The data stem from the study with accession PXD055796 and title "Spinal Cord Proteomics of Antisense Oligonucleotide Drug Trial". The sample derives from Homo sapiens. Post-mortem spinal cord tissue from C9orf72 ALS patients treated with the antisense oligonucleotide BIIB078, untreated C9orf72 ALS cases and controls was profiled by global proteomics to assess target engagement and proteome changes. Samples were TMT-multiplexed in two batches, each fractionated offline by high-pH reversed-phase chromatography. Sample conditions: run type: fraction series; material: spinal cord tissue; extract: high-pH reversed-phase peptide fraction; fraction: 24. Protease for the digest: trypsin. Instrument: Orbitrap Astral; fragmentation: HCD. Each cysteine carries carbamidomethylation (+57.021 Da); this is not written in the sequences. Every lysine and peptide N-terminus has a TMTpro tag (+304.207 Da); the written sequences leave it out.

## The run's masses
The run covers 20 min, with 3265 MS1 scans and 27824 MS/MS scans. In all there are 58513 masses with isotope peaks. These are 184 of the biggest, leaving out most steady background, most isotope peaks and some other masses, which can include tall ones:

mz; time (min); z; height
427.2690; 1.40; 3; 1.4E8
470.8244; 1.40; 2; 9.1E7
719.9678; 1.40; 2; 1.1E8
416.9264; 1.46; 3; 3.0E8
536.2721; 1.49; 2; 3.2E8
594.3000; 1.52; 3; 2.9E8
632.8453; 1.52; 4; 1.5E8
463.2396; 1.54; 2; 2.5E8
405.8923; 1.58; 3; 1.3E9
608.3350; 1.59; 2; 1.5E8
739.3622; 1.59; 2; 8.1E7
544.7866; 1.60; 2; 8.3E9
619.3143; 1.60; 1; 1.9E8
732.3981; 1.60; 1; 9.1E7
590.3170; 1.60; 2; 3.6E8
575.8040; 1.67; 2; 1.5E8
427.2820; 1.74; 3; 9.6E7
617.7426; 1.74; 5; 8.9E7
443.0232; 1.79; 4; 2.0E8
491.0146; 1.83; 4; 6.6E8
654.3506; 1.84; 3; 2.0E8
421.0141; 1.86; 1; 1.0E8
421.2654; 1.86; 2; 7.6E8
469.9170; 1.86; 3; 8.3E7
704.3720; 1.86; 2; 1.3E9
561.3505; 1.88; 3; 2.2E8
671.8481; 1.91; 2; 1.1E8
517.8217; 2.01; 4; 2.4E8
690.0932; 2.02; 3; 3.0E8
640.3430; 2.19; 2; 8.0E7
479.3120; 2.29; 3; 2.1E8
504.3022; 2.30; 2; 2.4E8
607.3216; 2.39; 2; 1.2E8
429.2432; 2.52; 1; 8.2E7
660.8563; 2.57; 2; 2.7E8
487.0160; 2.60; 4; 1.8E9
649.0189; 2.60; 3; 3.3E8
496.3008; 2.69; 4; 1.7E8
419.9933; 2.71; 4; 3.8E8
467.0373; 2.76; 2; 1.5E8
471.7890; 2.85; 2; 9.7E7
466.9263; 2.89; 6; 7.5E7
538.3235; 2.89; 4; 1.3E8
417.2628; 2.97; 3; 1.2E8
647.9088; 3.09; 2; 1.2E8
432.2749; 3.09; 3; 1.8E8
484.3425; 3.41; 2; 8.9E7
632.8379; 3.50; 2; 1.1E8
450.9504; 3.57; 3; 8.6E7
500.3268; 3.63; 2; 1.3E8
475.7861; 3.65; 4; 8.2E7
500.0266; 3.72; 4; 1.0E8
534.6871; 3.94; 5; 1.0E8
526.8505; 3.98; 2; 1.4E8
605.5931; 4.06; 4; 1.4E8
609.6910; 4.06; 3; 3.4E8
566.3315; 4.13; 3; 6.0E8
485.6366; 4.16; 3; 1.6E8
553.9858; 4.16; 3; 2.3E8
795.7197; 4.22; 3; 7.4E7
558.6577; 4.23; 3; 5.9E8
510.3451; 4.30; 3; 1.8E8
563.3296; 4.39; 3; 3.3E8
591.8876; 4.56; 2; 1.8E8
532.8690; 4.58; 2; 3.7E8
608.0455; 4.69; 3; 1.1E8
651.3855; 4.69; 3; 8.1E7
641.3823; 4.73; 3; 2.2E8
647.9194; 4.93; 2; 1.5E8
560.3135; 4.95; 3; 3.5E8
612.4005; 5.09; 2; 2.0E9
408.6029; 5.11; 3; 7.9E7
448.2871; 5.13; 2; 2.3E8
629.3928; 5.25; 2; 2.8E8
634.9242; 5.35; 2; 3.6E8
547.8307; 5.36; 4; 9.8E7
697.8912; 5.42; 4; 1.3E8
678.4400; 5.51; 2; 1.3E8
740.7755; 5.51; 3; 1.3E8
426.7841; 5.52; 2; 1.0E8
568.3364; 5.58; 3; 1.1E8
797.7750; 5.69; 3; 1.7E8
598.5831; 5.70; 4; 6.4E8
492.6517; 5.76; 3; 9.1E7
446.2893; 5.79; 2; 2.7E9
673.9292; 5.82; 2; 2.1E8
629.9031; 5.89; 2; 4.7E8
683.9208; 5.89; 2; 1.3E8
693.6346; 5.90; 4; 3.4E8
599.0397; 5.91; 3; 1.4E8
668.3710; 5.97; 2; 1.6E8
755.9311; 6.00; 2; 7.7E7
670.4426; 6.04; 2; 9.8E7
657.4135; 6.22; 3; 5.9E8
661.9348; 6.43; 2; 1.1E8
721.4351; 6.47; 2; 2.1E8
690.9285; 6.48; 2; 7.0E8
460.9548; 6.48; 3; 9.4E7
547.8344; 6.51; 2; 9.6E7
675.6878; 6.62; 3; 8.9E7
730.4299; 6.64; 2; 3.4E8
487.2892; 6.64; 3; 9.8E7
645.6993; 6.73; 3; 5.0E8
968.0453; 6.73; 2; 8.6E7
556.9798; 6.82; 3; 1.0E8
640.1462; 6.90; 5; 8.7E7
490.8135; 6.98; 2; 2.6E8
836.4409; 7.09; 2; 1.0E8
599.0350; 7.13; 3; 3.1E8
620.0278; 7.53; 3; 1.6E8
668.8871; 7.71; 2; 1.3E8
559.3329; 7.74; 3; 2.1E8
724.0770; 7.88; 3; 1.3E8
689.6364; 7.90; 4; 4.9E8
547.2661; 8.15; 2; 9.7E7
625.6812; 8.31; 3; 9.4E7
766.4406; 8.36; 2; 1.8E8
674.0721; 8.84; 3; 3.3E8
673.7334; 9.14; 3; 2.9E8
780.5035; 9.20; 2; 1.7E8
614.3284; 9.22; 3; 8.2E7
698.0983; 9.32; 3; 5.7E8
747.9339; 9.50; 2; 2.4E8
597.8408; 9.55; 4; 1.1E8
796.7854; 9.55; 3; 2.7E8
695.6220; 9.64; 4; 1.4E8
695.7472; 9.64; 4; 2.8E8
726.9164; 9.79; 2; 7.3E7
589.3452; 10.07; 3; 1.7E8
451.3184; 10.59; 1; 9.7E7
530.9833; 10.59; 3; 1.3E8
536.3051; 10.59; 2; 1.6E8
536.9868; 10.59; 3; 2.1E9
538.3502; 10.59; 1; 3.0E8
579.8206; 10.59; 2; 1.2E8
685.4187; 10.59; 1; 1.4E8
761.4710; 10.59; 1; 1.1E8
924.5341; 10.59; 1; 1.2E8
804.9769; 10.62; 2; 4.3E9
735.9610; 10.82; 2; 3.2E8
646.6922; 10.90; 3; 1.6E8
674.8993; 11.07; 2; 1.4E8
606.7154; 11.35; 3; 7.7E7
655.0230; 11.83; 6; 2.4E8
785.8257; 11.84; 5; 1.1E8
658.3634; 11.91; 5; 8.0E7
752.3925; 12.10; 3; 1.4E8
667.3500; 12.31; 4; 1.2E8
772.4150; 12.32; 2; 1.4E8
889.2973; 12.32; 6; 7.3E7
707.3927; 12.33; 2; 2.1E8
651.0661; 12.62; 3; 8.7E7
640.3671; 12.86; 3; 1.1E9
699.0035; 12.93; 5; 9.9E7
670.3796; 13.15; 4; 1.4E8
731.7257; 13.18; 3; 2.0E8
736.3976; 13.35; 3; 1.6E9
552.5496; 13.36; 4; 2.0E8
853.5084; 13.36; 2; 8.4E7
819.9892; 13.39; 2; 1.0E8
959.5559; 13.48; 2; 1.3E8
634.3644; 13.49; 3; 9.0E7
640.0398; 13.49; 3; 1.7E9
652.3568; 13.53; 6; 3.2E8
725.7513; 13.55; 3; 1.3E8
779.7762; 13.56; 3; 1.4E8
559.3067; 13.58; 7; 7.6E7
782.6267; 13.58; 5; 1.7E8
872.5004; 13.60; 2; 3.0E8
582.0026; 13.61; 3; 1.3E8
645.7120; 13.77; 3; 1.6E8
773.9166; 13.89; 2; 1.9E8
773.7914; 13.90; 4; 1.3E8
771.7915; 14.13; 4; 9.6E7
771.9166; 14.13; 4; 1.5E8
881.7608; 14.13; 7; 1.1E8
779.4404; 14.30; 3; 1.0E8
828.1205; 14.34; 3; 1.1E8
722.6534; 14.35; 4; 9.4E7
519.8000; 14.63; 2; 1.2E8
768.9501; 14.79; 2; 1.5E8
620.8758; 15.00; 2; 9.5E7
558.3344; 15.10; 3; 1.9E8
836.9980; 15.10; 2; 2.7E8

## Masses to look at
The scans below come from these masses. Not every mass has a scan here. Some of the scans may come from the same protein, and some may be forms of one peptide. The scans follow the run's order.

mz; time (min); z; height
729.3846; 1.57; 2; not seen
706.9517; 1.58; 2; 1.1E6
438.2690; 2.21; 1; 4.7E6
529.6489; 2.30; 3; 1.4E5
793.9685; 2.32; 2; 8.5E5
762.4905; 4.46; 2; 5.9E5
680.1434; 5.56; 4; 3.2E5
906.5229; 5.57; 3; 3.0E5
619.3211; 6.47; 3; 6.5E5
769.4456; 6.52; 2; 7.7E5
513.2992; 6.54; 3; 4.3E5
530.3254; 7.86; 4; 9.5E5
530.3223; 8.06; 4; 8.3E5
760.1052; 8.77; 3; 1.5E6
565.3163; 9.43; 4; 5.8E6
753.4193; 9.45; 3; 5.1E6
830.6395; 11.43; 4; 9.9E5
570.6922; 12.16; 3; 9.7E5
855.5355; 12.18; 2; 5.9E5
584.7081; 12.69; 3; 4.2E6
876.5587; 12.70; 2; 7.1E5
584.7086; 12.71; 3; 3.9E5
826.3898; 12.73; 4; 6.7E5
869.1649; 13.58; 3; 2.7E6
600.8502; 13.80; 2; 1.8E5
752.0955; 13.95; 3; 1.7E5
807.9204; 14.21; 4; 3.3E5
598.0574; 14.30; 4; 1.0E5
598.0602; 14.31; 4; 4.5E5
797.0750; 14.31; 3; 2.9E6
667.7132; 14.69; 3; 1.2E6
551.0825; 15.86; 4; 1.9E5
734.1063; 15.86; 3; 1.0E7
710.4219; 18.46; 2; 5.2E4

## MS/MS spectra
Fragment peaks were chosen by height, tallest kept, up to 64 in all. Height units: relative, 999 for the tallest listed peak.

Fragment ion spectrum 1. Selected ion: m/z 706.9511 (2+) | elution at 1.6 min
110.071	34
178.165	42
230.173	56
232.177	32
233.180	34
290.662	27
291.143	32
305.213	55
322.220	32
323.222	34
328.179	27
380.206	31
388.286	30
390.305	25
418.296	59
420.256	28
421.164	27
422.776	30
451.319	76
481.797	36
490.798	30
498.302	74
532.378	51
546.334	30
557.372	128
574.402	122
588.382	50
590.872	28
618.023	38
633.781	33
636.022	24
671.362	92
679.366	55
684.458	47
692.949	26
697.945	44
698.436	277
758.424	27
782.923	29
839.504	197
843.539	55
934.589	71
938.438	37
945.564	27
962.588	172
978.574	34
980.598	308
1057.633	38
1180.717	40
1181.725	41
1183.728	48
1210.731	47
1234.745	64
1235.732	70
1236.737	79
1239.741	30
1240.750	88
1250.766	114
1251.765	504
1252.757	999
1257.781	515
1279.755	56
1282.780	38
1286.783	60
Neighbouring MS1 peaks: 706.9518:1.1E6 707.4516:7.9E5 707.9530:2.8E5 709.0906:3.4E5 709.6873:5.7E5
Peptide call: LRPGPHK, favoured
Protein: EMILIN-3 (EMILIN3, Q9NT22), if the peptide is right
Ions assigned:
110.071	H immonium
305.213	whole tag
390.305	a1
418.296	b1
420.256	y5^2+
451.319	y1
481.797	b6^2+
498.302	y6^2+
557.372	b2-17
574.402	b2
588.382	y2
697.945	p-18^2+
698.436	p-17^2+
839.504	y5
934.589	a6
945.564	b6-17
962.588	b6
978.574	y6-17

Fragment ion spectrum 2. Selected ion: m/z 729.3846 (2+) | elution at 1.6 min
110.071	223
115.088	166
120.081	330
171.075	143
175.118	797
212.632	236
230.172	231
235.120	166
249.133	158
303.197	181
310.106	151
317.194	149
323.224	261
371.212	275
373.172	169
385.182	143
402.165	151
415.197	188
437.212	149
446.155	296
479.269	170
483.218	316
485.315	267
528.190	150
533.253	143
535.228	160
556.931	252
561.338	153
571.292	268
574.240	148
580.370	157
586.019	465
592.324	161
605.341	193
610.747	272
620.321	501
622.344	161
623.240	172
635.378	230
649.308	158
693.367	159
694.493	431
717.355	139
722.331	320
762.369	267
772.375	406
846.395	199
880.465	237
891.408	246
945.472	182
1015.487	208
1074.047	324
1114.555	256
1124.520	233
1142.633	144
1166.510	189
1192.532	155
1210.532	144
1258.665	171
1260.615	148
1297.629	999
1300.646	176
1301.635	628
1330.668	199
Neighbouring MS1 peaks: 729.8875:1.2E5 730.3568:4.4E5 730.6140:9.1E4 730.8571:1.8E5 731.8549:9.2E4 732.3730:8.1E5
Peptide call: AHVEAAEEAAR, secure
Protein: E3 ubiquitin-protein ligase TRIM56 (TRIM56, Q9BRZ2)
Ions assigned:
110.071	H immonium
175.118	y1
317.194	y3
485.315	a2
533.253	y10-17^2+
571.292	b8^2+
717.355	y7
846.395	y8
945.472	y9

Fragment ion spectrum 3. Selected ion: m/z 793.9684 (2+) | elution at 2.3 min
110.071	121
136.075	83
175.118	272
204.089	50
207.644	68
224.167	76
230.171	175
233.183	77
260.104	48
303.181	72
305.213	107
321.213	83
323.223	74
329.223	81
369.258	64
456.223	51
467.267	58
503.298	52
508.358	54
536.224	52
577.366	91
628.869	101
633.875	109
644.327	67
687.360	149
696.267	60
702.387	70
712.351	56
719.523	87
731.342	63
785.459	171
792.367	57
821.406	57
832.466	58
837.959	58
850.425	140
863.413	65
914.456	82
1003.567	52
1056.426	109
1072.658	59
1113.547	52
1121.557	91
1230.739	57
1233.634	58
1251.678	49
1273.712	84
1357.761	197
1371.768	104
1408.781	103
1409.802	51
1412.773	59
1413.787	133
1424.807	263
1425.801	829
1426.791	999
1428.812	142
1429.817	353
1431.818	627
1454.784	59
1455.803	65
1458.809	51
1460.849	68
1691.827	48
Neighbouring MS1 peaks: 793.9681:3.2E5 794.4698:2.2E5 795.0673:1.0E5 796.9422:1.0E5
Peptide call: KYGPVMQR, probable
Protein: Nck-associated protein 1 (NCKAP1, Q9Y2A7)
Ions assigned:
136.075	Y immonium
175.118	y1
303.181	y2
305.213	whole tag
577.366	b5^2+
633.875	b6-18^2+
687.360	y6
785.459	p-17^2+
850.425	y7

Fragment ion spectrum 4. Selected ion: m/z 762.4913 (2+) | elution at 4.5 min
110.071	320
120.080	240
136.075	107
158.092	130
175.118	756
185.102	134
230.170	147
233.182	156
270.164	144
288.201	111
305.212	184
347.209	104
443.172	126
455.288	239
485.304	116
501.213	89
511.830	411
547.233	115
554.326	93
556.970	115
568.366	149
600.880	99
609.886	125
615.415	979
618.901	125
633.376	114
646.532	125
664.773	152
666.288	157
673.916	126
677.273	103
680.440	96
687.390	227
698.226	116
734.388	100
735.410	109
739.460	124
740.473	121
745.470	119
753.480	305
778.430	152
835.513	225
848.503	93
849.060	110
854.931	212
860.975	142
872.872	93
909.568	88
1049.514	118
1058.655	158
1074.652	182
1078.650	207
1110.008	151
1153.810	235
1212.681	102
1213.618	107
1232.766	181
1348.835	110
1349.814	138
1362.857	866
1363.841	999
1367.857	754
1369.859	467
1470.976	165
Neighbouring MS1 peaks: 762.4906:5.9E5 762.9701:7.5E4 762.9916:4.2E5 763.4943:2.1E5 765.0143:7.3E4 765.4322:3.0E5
Peptide call: KGDIITIR, secure
Protein: Myelin P2 protein (PMP2, P02689)
Ions assigned:
158.092	y1-17
175.118	y1
288.201	y2
305.212	whole tag
485.304	y4-17
511.830	b4^2+
568.366	b5^2+
609.886	b6-18^2+
615.415	y5
753.480	p-18^2+

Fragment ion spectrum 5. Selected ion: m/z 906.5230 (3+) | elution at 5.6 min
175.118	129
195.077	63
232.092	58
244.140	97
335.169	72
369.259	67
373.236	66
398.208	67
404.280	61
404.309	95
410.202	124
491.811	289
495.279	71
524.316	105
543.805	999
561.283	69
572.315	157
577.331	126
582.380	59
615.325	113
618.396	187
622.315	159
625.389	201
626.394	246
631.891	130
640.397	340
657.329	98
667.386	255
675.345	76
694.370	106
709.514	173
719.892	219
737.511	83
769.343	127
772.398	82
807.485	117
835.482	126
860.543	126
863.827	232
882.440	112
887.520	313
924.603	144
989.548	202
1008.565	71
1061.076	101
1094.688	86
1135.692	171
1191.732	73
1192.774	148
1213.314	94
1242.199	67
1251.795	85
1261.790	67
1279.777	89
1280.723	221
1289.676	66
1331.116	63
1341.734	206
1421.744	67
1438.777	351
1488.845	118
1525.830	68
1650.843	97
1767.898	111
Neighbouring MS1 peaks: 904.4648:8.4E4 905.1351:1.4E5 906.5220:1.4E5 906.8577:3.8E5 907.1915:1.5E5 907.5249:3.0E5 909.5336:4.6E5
Peptide call: KTSGPLSPPTGPPGPAPAGPAVR, secure
Protein: Tuberin (TSC2, P49815)
Ions assigned:
175.118	y1
369.259	b1^2+
491.811	b4^2+
495.279	y11^2+
543.805	y12^2+
572.315	y13^2+
640.397	b7^2+
667.386	y7
709.514	a1
719.892	y16^2+
737.511	b1
807.485	b11-18^2+
835.482	y9
989.548	y11
1251.795	a7
1279.777	b7
1341.734	y15
1421.744	y16-17
1438.777	y16

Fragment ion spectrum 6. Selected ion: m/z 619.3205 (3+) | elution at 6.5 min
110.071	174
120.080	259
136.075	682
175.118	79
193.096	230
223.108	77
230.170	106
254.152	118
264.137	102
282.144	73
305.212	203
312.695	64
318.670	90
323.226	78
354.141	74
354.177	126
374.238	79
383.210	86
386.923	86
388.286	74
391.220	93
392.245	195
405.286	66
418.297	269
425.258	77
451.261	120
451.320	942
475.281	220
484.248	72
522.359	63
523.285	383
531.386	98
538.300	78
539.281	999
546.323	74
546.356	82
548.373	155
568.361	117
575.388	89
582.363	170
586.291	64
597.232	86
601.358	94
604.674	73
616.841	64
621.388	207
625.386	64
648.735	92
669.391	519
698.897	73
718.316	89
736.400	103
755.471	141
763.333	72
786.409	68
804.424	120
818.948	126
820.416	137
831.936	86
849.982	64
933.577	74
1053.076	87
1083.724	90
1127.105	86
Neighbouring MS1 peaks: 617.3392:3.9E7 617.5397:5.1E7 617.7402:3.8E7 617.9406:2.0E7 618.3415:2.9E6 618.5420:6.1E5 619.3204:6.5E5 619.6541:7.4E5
Peptide call: SM[Oxidation]PPSFGYSMK, secure
Protein: Integrin alpha-V (ITGAV, P06756)
Ions assigned:
120.080	F immonium
136.075	Y immonium
282.144	PPS internal
305.212	whole tag
392.245	b1
451.320	y1
475.281	b2-64
539.281	b2
582.363	y2
669.391	y3
820.416	b5

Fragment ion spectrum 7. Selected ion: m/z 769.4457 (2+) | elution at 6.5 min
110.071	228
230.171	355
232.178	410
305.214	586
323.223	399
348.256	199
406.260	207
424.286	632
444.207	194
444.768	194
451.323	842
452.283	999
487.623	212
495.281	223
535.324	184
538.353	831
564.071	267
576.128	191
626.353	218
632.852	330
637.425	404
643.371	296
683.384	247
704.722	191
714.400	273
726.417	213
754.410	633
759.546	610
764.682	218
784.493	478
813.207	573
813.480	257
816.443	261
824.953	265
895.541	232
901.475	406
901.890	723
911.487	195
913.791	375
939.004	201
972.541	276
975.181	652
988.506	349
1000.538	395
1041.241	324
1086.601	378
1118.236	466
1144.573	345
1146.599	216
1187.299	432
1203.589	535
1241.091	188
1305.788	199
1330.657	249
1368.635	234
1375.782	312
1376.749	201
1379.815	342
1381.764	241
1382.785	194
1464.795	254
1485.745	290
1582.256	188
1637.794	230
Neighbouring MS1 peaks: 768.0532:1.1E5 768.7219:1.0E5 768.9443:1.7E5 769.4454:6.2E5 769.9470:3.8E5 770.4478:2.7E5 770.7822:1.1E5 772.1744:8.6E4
Peptide call: FSSQFVSK, secure
Protein: SUN domain-containing protein 1 (SUN1, O94901)
Ions assigned:
305.214	whole tag
424.286	a1
451.323	y1
452.283	b1
538.353	y2
626.353	b3
637.425	y3
726.417	a4
754.410	b4
784.493	y4
901.475	b5
1000.538	b6
1086.601	y7

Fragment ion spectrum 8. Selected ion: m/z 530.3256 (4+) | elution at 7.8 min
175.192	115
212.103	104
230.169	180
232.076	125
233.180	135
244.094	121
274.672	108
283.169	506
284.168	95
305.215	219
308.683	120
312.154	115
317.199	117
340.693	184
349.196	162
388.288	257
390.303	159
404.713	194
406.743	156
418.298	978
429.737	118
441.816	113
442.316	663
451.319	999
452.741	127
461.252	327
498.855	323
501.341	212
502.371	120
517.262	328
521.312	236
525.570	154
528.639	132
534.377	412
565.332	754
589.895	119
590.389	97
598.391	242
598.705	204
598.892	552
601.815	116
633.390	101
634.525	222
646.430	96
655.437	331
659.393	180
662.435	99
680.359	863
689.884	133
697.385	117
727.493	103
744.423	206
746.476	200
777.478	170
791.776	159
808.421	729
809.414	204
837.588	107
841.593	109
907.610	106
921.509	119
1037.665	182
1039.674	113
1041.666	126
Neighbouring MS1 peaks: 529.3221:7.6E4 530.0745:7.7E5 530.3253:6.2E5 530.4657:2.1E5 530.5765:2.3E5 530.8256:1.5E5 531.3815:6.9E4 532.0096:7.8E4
Peptide call: LM[Oxidation]DQLEALKK at M+1, secure
Protein: Vacuolar protein sorting-associated protein VTA1 homolog (VTA1, Q9NP79)
Ions assigned:
244.094	DQ internal
305.215	whole tag
390.303	a1
418.298	b1
442.316	y2^2+
451.319	y1
498.855	y3^2+
525.570	p-18^4+
534.377	y4^2+
565.332	b2
589.895	y5-18^2+
590.389	y5-17^2+
598.892	y5^2+
646.430	y6-18^2+
655.437	y6^2+
680.359	b3
744.423	b4-64
746.476	EALK internal
808.421	b4
921.509	b5

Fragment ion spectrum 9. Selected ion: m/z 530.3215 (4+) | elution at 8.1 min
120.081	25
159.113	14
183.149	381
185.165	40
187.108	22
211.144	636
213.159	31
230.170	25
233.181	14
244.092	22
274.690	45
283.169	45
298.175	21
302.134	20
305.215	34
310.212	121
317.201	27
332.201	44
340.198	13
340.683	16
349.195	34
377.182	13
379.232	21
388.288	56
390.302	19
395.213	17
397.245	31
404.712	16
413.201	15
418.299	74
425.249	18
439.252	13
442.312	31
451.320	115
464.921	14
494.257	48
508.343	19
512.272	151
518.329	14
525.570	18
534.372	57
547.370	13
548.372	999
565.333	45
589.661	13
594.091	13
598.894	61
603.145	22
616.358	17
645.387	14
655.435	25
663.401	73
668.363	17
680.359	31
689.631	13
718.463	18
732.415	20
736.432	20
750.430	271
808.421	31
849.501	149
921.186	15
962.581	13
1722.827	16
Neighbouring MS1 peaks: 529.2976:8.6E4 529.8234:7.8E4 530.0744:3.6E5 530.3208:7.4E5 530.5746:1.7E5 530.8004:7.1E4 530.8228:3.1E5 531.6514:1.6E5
Peptide call: LM[Oxidation]DQLEALKK at M+1, favoured; LM[Oxidation]DQ[Deamidated]LEALKK, outside chance
A deamidated peptide is hard to tell from a heavier isotope of the unmodified one.
Protein: Vacuolar protein sorting-associated protein VTA1 homolog (VTA1, Q9NP79)
Ions assigned (best match):
305.215	whole tag
390.302	a1
418.299	b1
442.312	y2^2+
451.320	y1
518.329	y8^3+
525.570	p-18^4+
534.372	y4^2+
565.333	b2
598.894	y5^2+
616.358	b3-64
655.435	y6^2+
680.359	b3
808.421	b4

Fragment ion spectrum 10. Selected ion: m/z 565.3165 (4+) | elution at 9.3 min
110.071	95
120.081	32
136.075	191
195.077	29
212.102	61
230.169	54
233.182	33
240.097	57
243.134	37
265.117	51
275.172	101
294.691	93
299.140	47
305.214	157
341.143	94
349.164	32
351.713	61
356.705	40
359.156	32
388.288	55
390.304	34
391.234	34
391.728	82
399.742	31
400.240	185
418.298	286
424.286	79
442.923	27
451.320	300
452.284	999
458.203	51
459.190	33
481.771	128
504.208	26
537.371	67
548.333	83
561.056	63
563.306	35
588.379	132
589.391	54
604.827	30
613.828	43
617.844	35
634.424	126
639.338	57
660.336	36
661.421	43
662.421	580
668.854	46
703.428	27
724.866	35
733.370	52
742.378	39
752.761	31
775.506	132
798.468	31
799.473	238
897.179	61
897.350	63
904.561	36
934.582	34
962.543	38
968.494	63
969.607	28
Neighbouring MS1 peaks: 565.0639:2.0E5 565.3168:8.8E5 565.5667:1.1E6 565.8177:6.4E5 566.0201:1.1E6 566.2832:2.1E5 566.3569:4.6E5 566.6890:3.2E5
Peptide call: FPLIEQTYYPNHK, secure
Protein: Synapsin-2 (SYN2, Q92777)
Ions assigned:
110.071	H immonium
120.081	F immonium
136.075	Y immonium
212.102	PN internal
243.134	IE internal
265.117	TY internal
294.691	y2^2+
305.214	whole tag
341.143	EQT-18 internal
349.164	PNH internal
351.713	y3^2+
359.156	EQT internal
391.728	y4-17^2+
400.240	y4^2+
424.286	a1
451.320	y1
452.284	b1
481.771	y5^2+
561.056	p-17^4+
563.306	y6^2+
588.379	y2
604.827	y7-18^2+
613.828	y7^2+
634.424	a3
662.421	b3
668.854	y8-18^2+
733.370	y9-18^2+
742.378	y9^2+
775.506	b4
799.473	y4
962.543	y5

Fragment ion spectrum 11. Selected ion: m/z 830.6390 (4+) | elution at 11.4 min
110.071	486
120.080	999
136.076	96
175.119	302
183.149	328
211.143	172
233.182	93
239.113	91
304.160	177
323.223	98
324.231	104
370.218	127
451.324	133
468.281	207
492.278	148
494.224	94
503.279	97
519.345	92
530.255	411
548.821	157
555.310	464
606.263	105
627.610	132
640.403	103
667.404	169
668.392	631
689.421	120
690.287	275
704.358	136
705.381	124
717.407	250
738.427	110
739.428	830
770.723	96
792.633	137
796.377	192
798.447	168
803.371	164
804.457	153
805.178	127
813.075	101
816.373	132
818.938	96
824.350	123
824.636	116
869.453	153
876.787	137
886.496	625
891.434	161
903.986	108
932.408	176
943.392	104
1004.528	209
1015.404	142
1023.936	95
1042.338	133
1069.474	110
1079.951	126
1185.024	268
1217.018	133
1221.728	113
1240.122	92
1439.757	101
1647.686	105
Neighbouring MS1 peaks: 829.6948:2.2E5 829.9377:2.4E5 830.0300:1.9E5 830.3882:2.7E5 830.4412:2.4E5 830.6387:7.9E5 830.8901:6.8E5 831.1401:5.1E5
Peptide call: YSIAFPLLCTHFM[Oxidation]SCTHELCPEER at M+1, secure
Protein: Nck-associated protein 1 (NCKAP1, Q9Y2A7)
Ions assigned:
110.071	H immonium
120.080	F immonium
136.076	Y immonium
175.119	y1
183.149	PL-28 internal
211.143	PL internal
239.113	TH internal
304.160	y2
468.281	b1
530.255	y4
555.310	b2
640.403	a3
668.392	b3
690.287	y5
739.428	b4
796.377	b17^3+
803.371	y6
886.496	b5
932.408	y7
1069.474	y8
1185.024	y19-64^2+
1217.018	y19^2+
1647.686	y13-64

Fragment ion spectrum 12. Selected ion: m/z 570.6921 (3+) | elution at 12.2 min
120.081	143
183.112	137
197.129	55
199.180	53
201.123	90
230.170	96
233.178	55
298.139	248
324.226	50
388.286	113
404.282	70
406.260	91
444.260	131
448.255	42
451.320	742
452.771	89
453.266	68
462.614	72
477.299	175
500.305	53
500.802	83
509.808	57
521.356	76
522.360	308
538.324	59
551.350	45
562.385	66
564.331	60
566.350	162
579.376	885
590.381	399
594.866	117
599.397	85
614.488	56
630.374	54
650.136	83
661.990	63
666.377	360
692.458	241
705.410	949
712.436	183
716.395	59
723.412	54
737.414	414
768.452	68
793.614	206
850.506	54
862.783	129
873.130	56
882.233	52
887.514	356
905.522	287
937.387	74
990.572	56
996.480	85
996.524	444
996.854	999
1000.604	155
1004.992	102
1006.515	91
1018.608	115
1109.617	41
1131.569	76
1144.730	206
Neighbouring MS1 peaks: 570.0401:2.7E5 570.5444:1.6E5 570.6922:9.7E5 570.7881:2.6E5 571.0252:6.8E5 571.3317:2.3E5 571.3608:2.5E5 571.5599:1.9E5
Peptide call: TAIDLSLLGAK, secure
Protein: [F-actin]-monooxygenase MICAL3 (MICAL3, Q7RTP6)
Ions assigned:
183.112	LS-18 internal
201.123	LS internal
406.260	b1
451.320	y1
477.299	b2
522.360	y2
562.385	a3
579.376	y3
590.381	b3
692.458	y4
705.410	b4
887.514	b6-18
905.522	b6
1000.604	b7-18
1018.608	b7

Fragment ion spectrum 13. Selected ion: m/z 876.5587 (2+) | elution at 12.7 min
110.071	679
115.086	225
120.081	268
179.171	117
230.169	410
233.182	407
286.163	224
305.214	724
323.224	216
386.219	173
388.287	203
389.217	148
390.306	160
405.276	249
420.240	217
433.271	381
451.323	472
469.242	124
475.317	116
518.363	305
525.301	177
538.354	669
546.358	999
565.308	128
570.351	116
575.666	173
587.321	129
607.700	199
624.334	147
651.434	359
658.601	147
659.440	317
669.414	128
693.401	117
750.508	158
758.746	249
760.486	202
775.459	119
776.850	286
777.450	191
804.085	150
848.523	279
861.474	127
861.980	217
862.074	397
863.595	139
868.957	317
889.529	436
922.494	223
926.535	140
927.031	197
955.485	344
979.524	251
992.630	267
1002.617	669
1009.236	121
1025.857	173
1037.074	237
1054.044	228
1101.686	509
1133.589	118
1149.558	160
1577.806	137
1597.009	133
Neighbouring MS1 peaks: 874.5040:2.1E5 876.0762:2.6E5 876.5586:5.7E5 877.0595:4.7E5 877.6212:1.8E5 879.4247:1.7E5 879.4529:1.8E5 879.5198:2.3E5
Peptide call: QLITELVISK, secure
Protein: Synapsin-2 (SYN2, Q92777)
Ions assigned:
305.214	whole tag
405.276	a1
433.271	b1
451.323	y1
518.363	a2
538.354	y2
546.358	b2
651.434	y3
659.440	b3
750.508	y4
760.486	b4
863.595	y5
889.529	b5
992.630	y6
1002.617	b6
1101.686	b7

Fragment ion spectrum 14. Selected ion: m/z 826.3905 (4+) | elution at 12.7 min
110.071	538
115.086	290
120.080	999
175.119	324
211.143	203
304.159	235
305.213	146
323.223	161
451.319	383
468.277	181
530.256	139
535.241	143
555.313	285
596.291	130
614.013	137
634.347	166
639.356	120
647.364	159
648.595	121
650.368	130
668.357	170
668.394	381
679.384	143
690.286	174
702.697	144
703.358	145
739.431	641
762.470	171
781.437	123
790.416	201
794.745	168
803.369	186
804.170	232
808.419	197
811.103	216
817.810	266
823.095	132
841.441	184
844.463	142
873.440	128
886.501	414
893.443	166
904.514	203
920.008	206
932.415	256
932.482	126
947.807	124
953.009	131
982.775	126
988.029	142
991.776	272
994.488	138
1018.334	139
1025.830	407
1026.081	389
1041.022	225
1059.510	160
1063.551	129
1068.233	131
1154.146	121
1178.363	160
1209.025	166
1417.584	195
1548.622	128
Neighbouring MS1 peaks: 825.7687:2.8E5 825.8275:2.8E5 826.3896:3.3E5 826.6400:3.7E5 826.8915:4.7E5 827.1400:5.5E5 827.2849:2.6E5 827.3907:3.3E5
Peptide call: YSIAFPLLCTHFMSCTHELCPEER, secure
Protein: Nck-associated protein 1 (NCKAP1, Q9Y2A7)
Ions assigned:
110.071	H immonium
120.080	F immonium
175.119	y1
304.159	y2
305.213	whole tag
468.277	b1
530.256	y4
535.241	y8^2+
555.313	b2
668.394	b3
690.286	y5
739.431	b4
803.369	y6
886.501	b5
932.415	y7
1209.025	y19^2+
1417.584	y11
1548.622	y12

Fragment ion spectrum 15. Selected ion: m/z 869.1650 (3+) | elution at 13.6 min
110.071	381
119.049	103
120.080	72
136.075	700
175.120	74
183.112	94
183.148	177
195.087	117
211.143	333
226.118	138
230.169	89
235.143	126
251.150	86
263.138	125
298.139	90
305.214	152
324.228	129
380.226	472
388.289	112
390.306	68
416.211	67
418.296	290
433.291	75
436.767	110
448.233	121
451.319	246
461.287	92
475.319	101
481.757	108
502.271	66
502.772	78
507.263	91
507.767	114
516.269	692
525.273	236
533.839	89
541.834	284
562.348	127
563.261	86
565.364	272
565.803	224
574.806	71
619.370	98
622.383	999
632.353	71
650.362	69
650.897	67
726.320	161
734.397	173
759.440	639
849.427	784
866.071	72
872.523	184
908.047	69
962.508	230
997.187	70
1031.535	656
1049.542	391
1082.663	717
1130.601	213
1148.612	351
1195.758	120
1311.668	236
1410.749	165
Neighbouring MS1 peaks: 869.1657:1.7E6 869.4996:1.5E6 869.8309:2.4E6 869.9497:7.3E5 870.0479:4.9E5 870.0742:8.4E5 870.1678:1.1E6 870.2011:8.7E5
Peptide call: LGSGDDISVYVIPLIHGNK, secure
Protein: Protein phosphatase 1H (PPM1H, Q9ULR3)
Ions assigned:
110.071	H immonium
136.075	Y immonium
183.148	IP-28 internal
195.087	HG internal
211.143	IP internal
235.143	VY-28 internal
251.150	IH internal
263.138	VY internal
305.214	whole tag
324.228	IPL internal
380.226	y4^2+
390.306	a1
418.296	b1
436.767	y5^2+
451.319	y1
461.287	PLIH internal
475.319	b2
541.834	y7^2+
562.348	b3
565.364	y2
619.370	b4
622.383	y3
632.353	PLIHGN internal
734.397	b5
759.440	y4
849.427	b6
872.523	y5
962.508	b7
1031.535	b8-18
1049.542	b8
1082.663	y7
1130.601	b9-18
1148.612	b9
1195.758	y8
1311.668	b10
1410.749	b11

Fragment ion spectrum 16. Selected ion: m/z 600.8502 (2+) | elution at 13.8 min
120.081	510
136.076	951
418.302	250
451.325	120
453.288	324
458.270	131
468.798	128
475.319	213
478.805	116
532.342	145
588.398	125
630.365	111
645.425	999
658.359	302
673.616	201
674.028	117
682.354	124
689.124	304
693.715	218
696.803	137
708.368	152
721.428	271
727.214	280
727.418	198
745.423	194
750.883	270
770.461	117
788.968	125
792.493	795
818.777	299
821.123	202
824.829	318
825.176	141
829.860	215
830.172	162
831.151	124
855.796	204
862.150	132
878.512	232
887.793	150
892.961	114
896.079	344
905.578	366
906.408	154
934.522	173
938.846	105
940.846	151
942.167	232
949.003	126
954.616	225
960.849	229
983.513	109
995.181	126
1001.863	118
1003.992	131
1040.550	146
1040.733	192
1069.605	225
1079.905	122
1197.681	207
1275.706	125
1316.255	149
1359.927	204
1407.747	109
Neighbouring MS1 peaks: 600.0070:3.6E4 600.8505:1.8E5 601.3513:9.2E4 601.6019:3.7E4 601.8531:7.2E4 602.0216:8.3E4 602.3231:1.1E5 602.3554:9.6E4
Peptide call: IGGLFIYN, probable
Protein: AP-2 complex subunit mu (AP2M1, Q96CW1)
Ions assigned:
120.081	F immonium
136.076	Y immonium
418.302	b1
475.319	b2
532.342	b3
645.425	b4
792.493	b5
905.578	b6

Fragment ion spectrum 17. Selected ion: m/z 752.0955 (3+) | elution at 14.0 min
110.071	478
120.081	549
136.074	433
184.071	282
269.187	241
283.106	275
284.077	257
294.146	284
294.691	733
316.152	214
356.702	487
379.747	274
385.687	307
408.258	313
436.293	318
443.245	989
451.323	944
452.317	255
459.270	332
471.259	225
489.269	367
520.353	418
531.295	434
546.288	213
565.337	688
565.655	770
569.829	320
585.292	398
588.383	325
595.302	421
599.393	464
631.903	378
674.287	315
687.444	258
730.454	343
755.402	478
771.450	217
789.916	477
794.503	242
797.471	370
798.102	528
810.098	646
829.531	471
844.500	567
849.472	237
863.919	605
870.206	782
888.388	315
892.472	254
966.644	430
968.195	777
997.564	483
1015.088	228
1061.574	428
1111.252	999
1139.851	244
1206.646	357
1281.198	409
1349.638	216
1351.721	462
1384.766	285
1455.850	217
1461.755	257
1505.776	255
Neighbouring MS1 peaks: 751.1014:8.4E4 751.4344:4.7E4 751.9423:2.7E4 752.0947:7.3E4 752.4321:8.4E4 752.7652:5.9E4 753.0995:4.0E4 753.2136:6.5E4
Peptide call: M[Oxidation]LFSNIEDILAVHK, secure
Protein: Phosphatidylinositol 3,4,5-trisphosphate-dependent Rac exchanger 2 protein (PREX2, Q70Z35)
Ions assigned:
110.071	H immonium
120.081	F immonium
294.691	y2^2+
379.747	y4^2+
436.293	y5^2+
451.323	y1
565.337	b2
588.383	y2
687.444	y3
1455.850	y10

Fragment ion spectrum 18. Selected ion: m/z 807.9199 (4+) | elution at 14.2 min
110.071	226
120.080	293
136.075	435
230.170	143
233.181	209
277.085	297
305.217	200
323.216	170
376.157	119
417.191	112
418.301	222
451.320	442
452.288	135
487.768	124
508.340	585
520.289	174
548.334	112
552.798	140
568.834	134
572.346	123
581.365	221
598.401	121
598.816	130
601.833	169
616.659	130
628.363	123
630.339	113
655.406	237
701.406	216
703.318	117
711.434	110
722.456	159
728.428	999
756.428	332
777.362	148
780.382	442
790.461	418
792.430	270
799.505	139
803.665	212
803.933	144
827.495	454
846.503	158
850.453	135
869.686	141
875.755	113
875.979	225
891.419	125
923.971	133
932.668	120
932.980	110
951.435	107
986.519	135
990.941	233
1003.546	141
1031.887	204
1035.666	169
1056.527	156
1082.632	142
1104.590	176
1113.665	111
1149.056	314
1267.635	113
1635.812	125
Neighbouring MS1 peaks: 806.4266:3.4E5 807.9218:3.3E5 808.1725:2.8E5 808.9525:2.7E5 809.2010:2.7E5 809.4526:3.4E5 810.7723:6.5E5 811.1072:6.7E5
Peptide call: LYFVM[Oxidation]EYVNGGDLMYHIQQVGK, favoured; LYFVMEYVNGGDLM[Oxidation]YHIQQVGK, outside chance
The site of the modification is ambiguous.
Protein: Protein kinase C alpha type (PRKCA, P17252)
Ions assigned (best match):
110.071	H immonium
120.080	F immonium
136.075	Y immonium
418.301	b1
451.320	y1
508.340	y2
581.365	b2
728.428	b3
799.505	a4
803.665	p-17^4+
827.495	b4
846.503	y5-17
923.971	y14-17^2+
1113.665	y7

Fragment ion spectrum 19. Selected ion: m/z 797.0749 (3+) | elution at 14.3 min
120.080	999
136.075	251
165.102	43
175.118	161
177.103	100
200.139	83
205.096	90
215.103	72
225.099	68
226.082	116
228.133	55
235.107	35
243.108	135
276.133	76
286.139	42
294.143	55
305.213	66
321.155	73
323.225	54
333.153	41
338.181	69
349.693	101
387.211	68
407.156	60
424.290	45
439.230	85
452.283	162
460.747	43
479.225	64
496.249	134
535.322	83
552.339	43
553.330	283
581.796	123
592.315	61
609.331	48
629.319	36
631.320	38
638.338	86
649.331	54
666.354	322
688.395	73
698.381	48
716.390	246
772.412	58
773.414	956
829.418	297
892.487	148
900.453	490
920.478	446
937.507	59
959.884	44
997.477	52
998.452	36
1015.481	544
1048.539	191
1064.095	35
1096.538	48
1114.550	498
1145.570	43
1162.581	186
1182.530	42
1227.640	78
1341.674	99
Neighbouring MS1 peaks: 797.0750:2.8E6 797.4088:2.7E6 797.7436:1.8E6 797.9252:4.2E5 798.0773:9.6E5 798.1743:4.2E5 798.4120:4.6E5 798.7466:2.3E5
Peptide call: FTYGFQNIVDAYGIGTYR, secure
Protein: V-type proton ATPase 116 kDa subunit a 1 (ATP6V0A1, Q93050)
Ions assigned:
120.080	F immonium
136.075	Y immonium
175.118	y1
177.103	GF-28 internal
200.139	NI-28 internal
205.096	GF internal
215.103	VD internal
228.133	NI internal
235.107	AY internal
243.108	QN internal
276.133	FQ internal
286.139	VDA internal
305.213	whole tag
321.155	y2-17
333.153	GFQ internal
338.181	y2
407.156	DAYG internal
424.290	a1
439.230	y3
452.283	b1
479.225	y4-17
496.249	y4
535.322	b2-18
553.330	b2
609.331	y5
649.331	y6-17
666.354	y6
688.395	a3
698.381	b3-18
716.390	b3
773.414	b4
829.418	y7
892.487	a5
900.453	y8
920.478	b5
997.477	y9-18
998.452	y9-17
1015.481	y9
1048.539	b6
1096.538	y10-18
1114.550	y10
1162.581	b7
1227.640	y11
1341.674	y12

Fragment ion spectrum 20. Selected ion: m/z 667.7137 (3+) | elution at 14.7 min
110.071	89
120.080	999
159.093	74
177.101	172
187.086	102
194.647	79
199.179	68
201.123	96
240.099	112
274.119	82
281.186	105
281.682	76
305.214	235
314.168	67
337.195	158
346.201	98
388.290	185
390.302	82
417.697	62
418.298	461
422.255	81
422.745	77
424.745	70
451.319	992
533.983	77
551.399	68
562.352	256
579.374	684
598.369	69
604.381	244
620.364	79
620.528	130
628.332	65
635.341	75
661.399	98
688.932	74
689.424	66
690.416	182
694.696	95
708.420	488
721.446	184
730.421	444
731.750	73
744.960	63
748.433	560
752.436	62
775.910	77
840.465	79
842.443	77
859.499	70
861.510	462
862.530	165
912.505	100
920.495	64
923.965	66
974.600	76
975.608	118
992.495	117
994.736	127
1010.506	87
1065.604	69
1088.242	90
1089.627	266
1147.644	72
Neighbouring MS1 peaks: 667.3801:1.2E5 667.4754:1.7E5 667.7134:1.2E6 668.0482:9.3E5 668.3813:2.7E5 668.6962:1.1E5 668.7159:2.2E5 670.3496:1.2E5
Peptide call: LWGSLLDGFEQK, secure
Protein: EMILIN-3 (EMILIN3, Q9NT22)
Ions assigned:
120.080	F immonium
159.093	W immonium
201.123	SL internal
281.682	y2-17^2+
305.214	whole tag
346.201	y3-17^2+
390.302	a1
418.298	b1
451.319	y1
562.352	y2-17
579.374	y2
604.381	b2
661.399	b3
690.416	y3-18
708.420	y3
730.421	b4-18
748.433	b4
861.510	b5
912.505	y5
974.600	b6
1010.506	y6-17
1089.627	b7

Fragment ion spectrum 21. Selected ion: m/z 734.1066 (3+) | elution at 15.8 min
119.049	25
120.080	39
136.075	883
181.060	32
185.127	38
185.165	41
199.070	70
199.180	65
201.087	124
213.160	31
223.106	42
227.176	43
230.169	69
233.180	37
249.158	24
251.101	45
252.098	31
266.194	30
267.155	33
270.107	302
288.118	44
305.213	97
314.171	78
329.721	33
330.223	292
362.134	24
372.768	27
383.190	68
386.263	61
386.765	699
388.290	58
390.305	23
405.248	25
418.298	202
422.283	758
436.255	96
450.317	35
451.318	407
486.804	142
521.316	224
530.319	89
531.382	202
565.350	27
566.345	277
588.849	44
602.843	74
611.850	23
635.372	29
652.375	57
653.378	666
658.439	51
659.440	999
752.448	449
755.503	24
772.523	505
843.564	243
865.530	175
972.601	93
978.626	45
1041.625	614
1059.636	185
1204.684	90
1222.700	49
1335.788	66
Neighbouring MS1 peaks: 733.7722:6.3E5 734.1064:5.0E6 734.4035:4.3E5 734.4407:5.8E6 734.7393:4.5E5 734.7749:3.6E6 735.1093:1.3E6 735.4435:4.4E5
Peptide call: ILQIAESYLIVSDK, secure
Protein: Tubulin-specific chaperone D (TBCD, Q9BTW9)
Ions assigned:
136.075	Y immonium
185.127	IA internal
185.165	IV-28 internal
199.180	LI-28 internal
201.087	AE internal
213.160	IV internal
223.106	SY-28 internal
227.176	LI internal
251.101	SY internal
270.107	AES-18 internal
288.118	AES internal
305.213	whole tag
314.171	IAE internal
390.305	a1
418.298	b1
451.318	y1
531.382	b2
566.345	y2
635.372	y3-18
653.378	y3
659.440	b3
752.448	y4
755.503	b4-17
772.523	b4
843.564	b5
865.530	y5
972.601	b6
978.626	y6
1041.625	b7-18
1059.636	b7
1204.684	b8-18
1222.700	b8
1335.788	b9

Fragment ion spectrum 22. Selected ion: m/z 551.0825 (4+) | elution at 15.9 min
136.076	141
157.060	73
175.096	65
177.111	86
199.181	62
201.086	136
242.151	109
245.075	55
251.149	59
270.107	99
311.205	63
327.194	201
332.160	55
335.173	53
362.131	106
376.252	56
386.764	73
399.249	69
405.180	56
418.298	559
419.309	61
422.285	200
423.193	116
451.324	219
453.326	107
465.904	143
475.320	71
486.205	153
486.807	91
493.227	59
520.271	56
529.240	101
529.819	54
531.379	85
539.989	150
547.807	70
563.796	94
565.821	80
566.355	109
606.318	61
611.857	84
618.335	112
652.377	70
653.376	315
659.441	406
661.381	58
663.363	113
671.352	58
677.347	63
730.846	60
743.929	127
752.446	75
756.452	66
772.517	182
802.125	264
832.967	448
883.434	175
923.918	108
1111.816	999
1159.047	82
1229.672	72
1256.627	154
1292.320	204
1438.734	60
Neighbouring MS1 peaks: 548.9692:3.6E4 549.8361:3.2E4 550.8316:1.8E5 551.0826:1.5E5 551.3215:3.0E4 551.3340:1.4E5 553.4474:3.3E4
Peptide call: ILQIAESYLIVSDK at M+1, secure
Protein: Tubulin-specific chaperone D (TBCD, Q9BTW9)
Ions assigned:
136.076	Y immonium
327.194	y3^2+
418.298	b1
451.324	y1
493.227	ESYL internal
531.379	b2
566.355	y2
653.376	y3
659.441	b3
752.446	y4
772.517	b4

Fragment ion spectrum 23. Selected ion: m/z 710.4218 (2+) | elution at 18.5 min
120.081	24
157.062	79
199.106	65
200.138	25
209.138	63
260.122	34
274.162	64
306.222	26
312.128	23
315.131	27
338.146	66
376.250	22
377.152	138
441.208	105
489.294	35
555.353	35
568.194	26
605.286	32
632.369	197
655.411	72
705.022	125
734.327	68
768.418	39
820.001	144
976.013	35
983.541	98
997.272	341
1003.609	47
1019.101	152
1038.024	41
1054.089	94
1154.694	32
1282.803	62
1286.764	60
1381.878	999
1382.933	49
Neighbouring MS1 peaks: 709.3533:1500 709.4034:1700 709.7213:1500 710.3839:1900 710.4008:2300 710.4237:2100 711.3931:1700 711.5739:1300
Peptide call: unidentified

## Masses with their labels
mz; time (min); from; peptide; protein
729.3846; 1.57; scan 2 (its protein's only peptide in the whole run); AHVEAAEEAAR; TRIM56 (rests on one peptide)
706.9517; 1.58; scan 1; LRPGPHK (uncertain); EMILIN3, if the peptide is right
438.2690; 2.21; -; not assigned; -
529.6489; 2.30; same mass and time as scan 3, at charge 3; KYGPVMQR; NCKAP1
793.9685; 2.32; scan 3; KYGPVMQR; NCKAP1
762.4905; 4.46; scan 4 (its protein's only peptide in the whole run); KGDIITIR; PMP2 (rests on one peptide)
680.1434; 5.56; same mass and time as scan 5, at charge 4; KTSGPLSPPTGPPGPAPAGPAVR; TSC2
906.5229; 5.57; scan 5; KTSGPLSPPTGPPGPAPAGPAVR; TSC2
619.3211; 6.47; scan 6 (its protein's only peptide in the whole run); SM[Oxidation]PPSFGYSMK; ITGAV (rests on one peptide)
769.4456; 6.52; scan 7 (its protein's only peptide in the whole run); FSSQFVSK; SUN1 (rests on one peptide)
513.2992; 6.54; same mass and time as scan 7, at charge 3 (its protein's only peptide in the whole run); FSSQFVSK; SUN1 (rests on one peptide)
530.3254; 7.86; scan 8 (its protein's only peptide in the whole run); LM[Oxidation]DQLEALKK at M+1; VTA1 (rests on one peptide)
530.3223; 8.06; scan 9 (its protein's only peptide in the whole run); LM[Oxidation]DQLEALKK at M+1 (uncertain); VTA1 (rests on one peptide)
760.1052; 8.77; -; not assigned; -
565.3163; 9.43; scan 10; FPLIEQTYYPNHK; SYN2
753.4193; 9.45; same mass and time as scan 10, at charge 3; FPLIEQTYYPNHK; SYN2
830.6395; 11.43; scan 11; YSIAFPLLCTHFM[Oxidation]SCTHELCPEER at M+1; NCKAP1
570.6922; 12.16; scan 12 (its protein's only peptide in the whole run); TAIDLSLLGAK; MICAL3 (rests on one peptide)
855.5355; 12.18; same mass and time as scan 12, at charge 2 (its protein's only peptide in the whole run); TAIDLSLLGAK; MICAL3 (rests on one peptide)
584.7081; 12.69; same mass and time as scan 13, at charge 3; QLITELVISK; SYN2
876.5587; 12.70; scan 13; QLITELVISK; SYN2
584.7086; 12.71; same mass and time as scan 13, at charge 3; QLITELVISK; SYN2
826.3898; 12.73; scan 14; YSIAFPLLCTHFMSCTHELCPEER; NCKAP1
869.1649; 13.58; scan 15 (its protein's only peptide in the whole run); LGSGDDISVYVIPLIHGNK; PPM1H (rests on one peptide)
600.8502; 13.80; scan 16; IGGLFIYN; AP2M1
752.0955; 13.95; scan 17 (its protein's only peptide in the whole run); M[Oxidation]LFSNIEDILAVHK; PREX2 (rests on one peptide)
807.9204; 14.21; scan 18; LYFVM[Oxidation]EYVNGGDLMYHIQQVGK (site uncertain); PRKCA
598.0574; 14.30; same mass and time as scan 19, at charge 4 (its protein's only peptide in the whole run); FTYGFQNIVDAYGIGTYR; ATP6V0A1 (rests on one peptide)
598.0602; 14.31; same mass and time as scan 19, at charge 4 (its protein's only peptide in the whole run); FTYGFQNIVDAYGIGTYR; ATP6V0A1 (rests on one peptide)
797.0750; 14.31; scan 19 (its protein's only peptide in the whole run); FTYGFQNIVDAYGIGTYR; ATP6V0A1 (rests on one peptide)
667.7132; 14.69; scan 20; LWGSLLDGFEQK; EMILIN3
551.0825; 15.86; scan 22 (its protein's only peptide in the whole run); ILQIAESYLIVSDK at M+1; TBCD (rests on one peptide)
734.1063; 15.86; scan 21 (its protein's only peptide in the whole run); ILQIAESYLIVSDK; TBCD (rests on one peptide)
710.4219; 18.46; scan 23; not assigned; -

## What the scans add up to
- Scans 3, 11 and 14: 2 peptides of Nck-associated protein 1 (NCKAP1, Q9Y2A7). These scans cover residues 421-428 and 565-588 of its 1128 residues.
- Scans 10 and 13: 2 peptides of Synapsin-2 (SYN2, Q92777). These scans cover residues 244-256 and 404-413 of its 582 residues.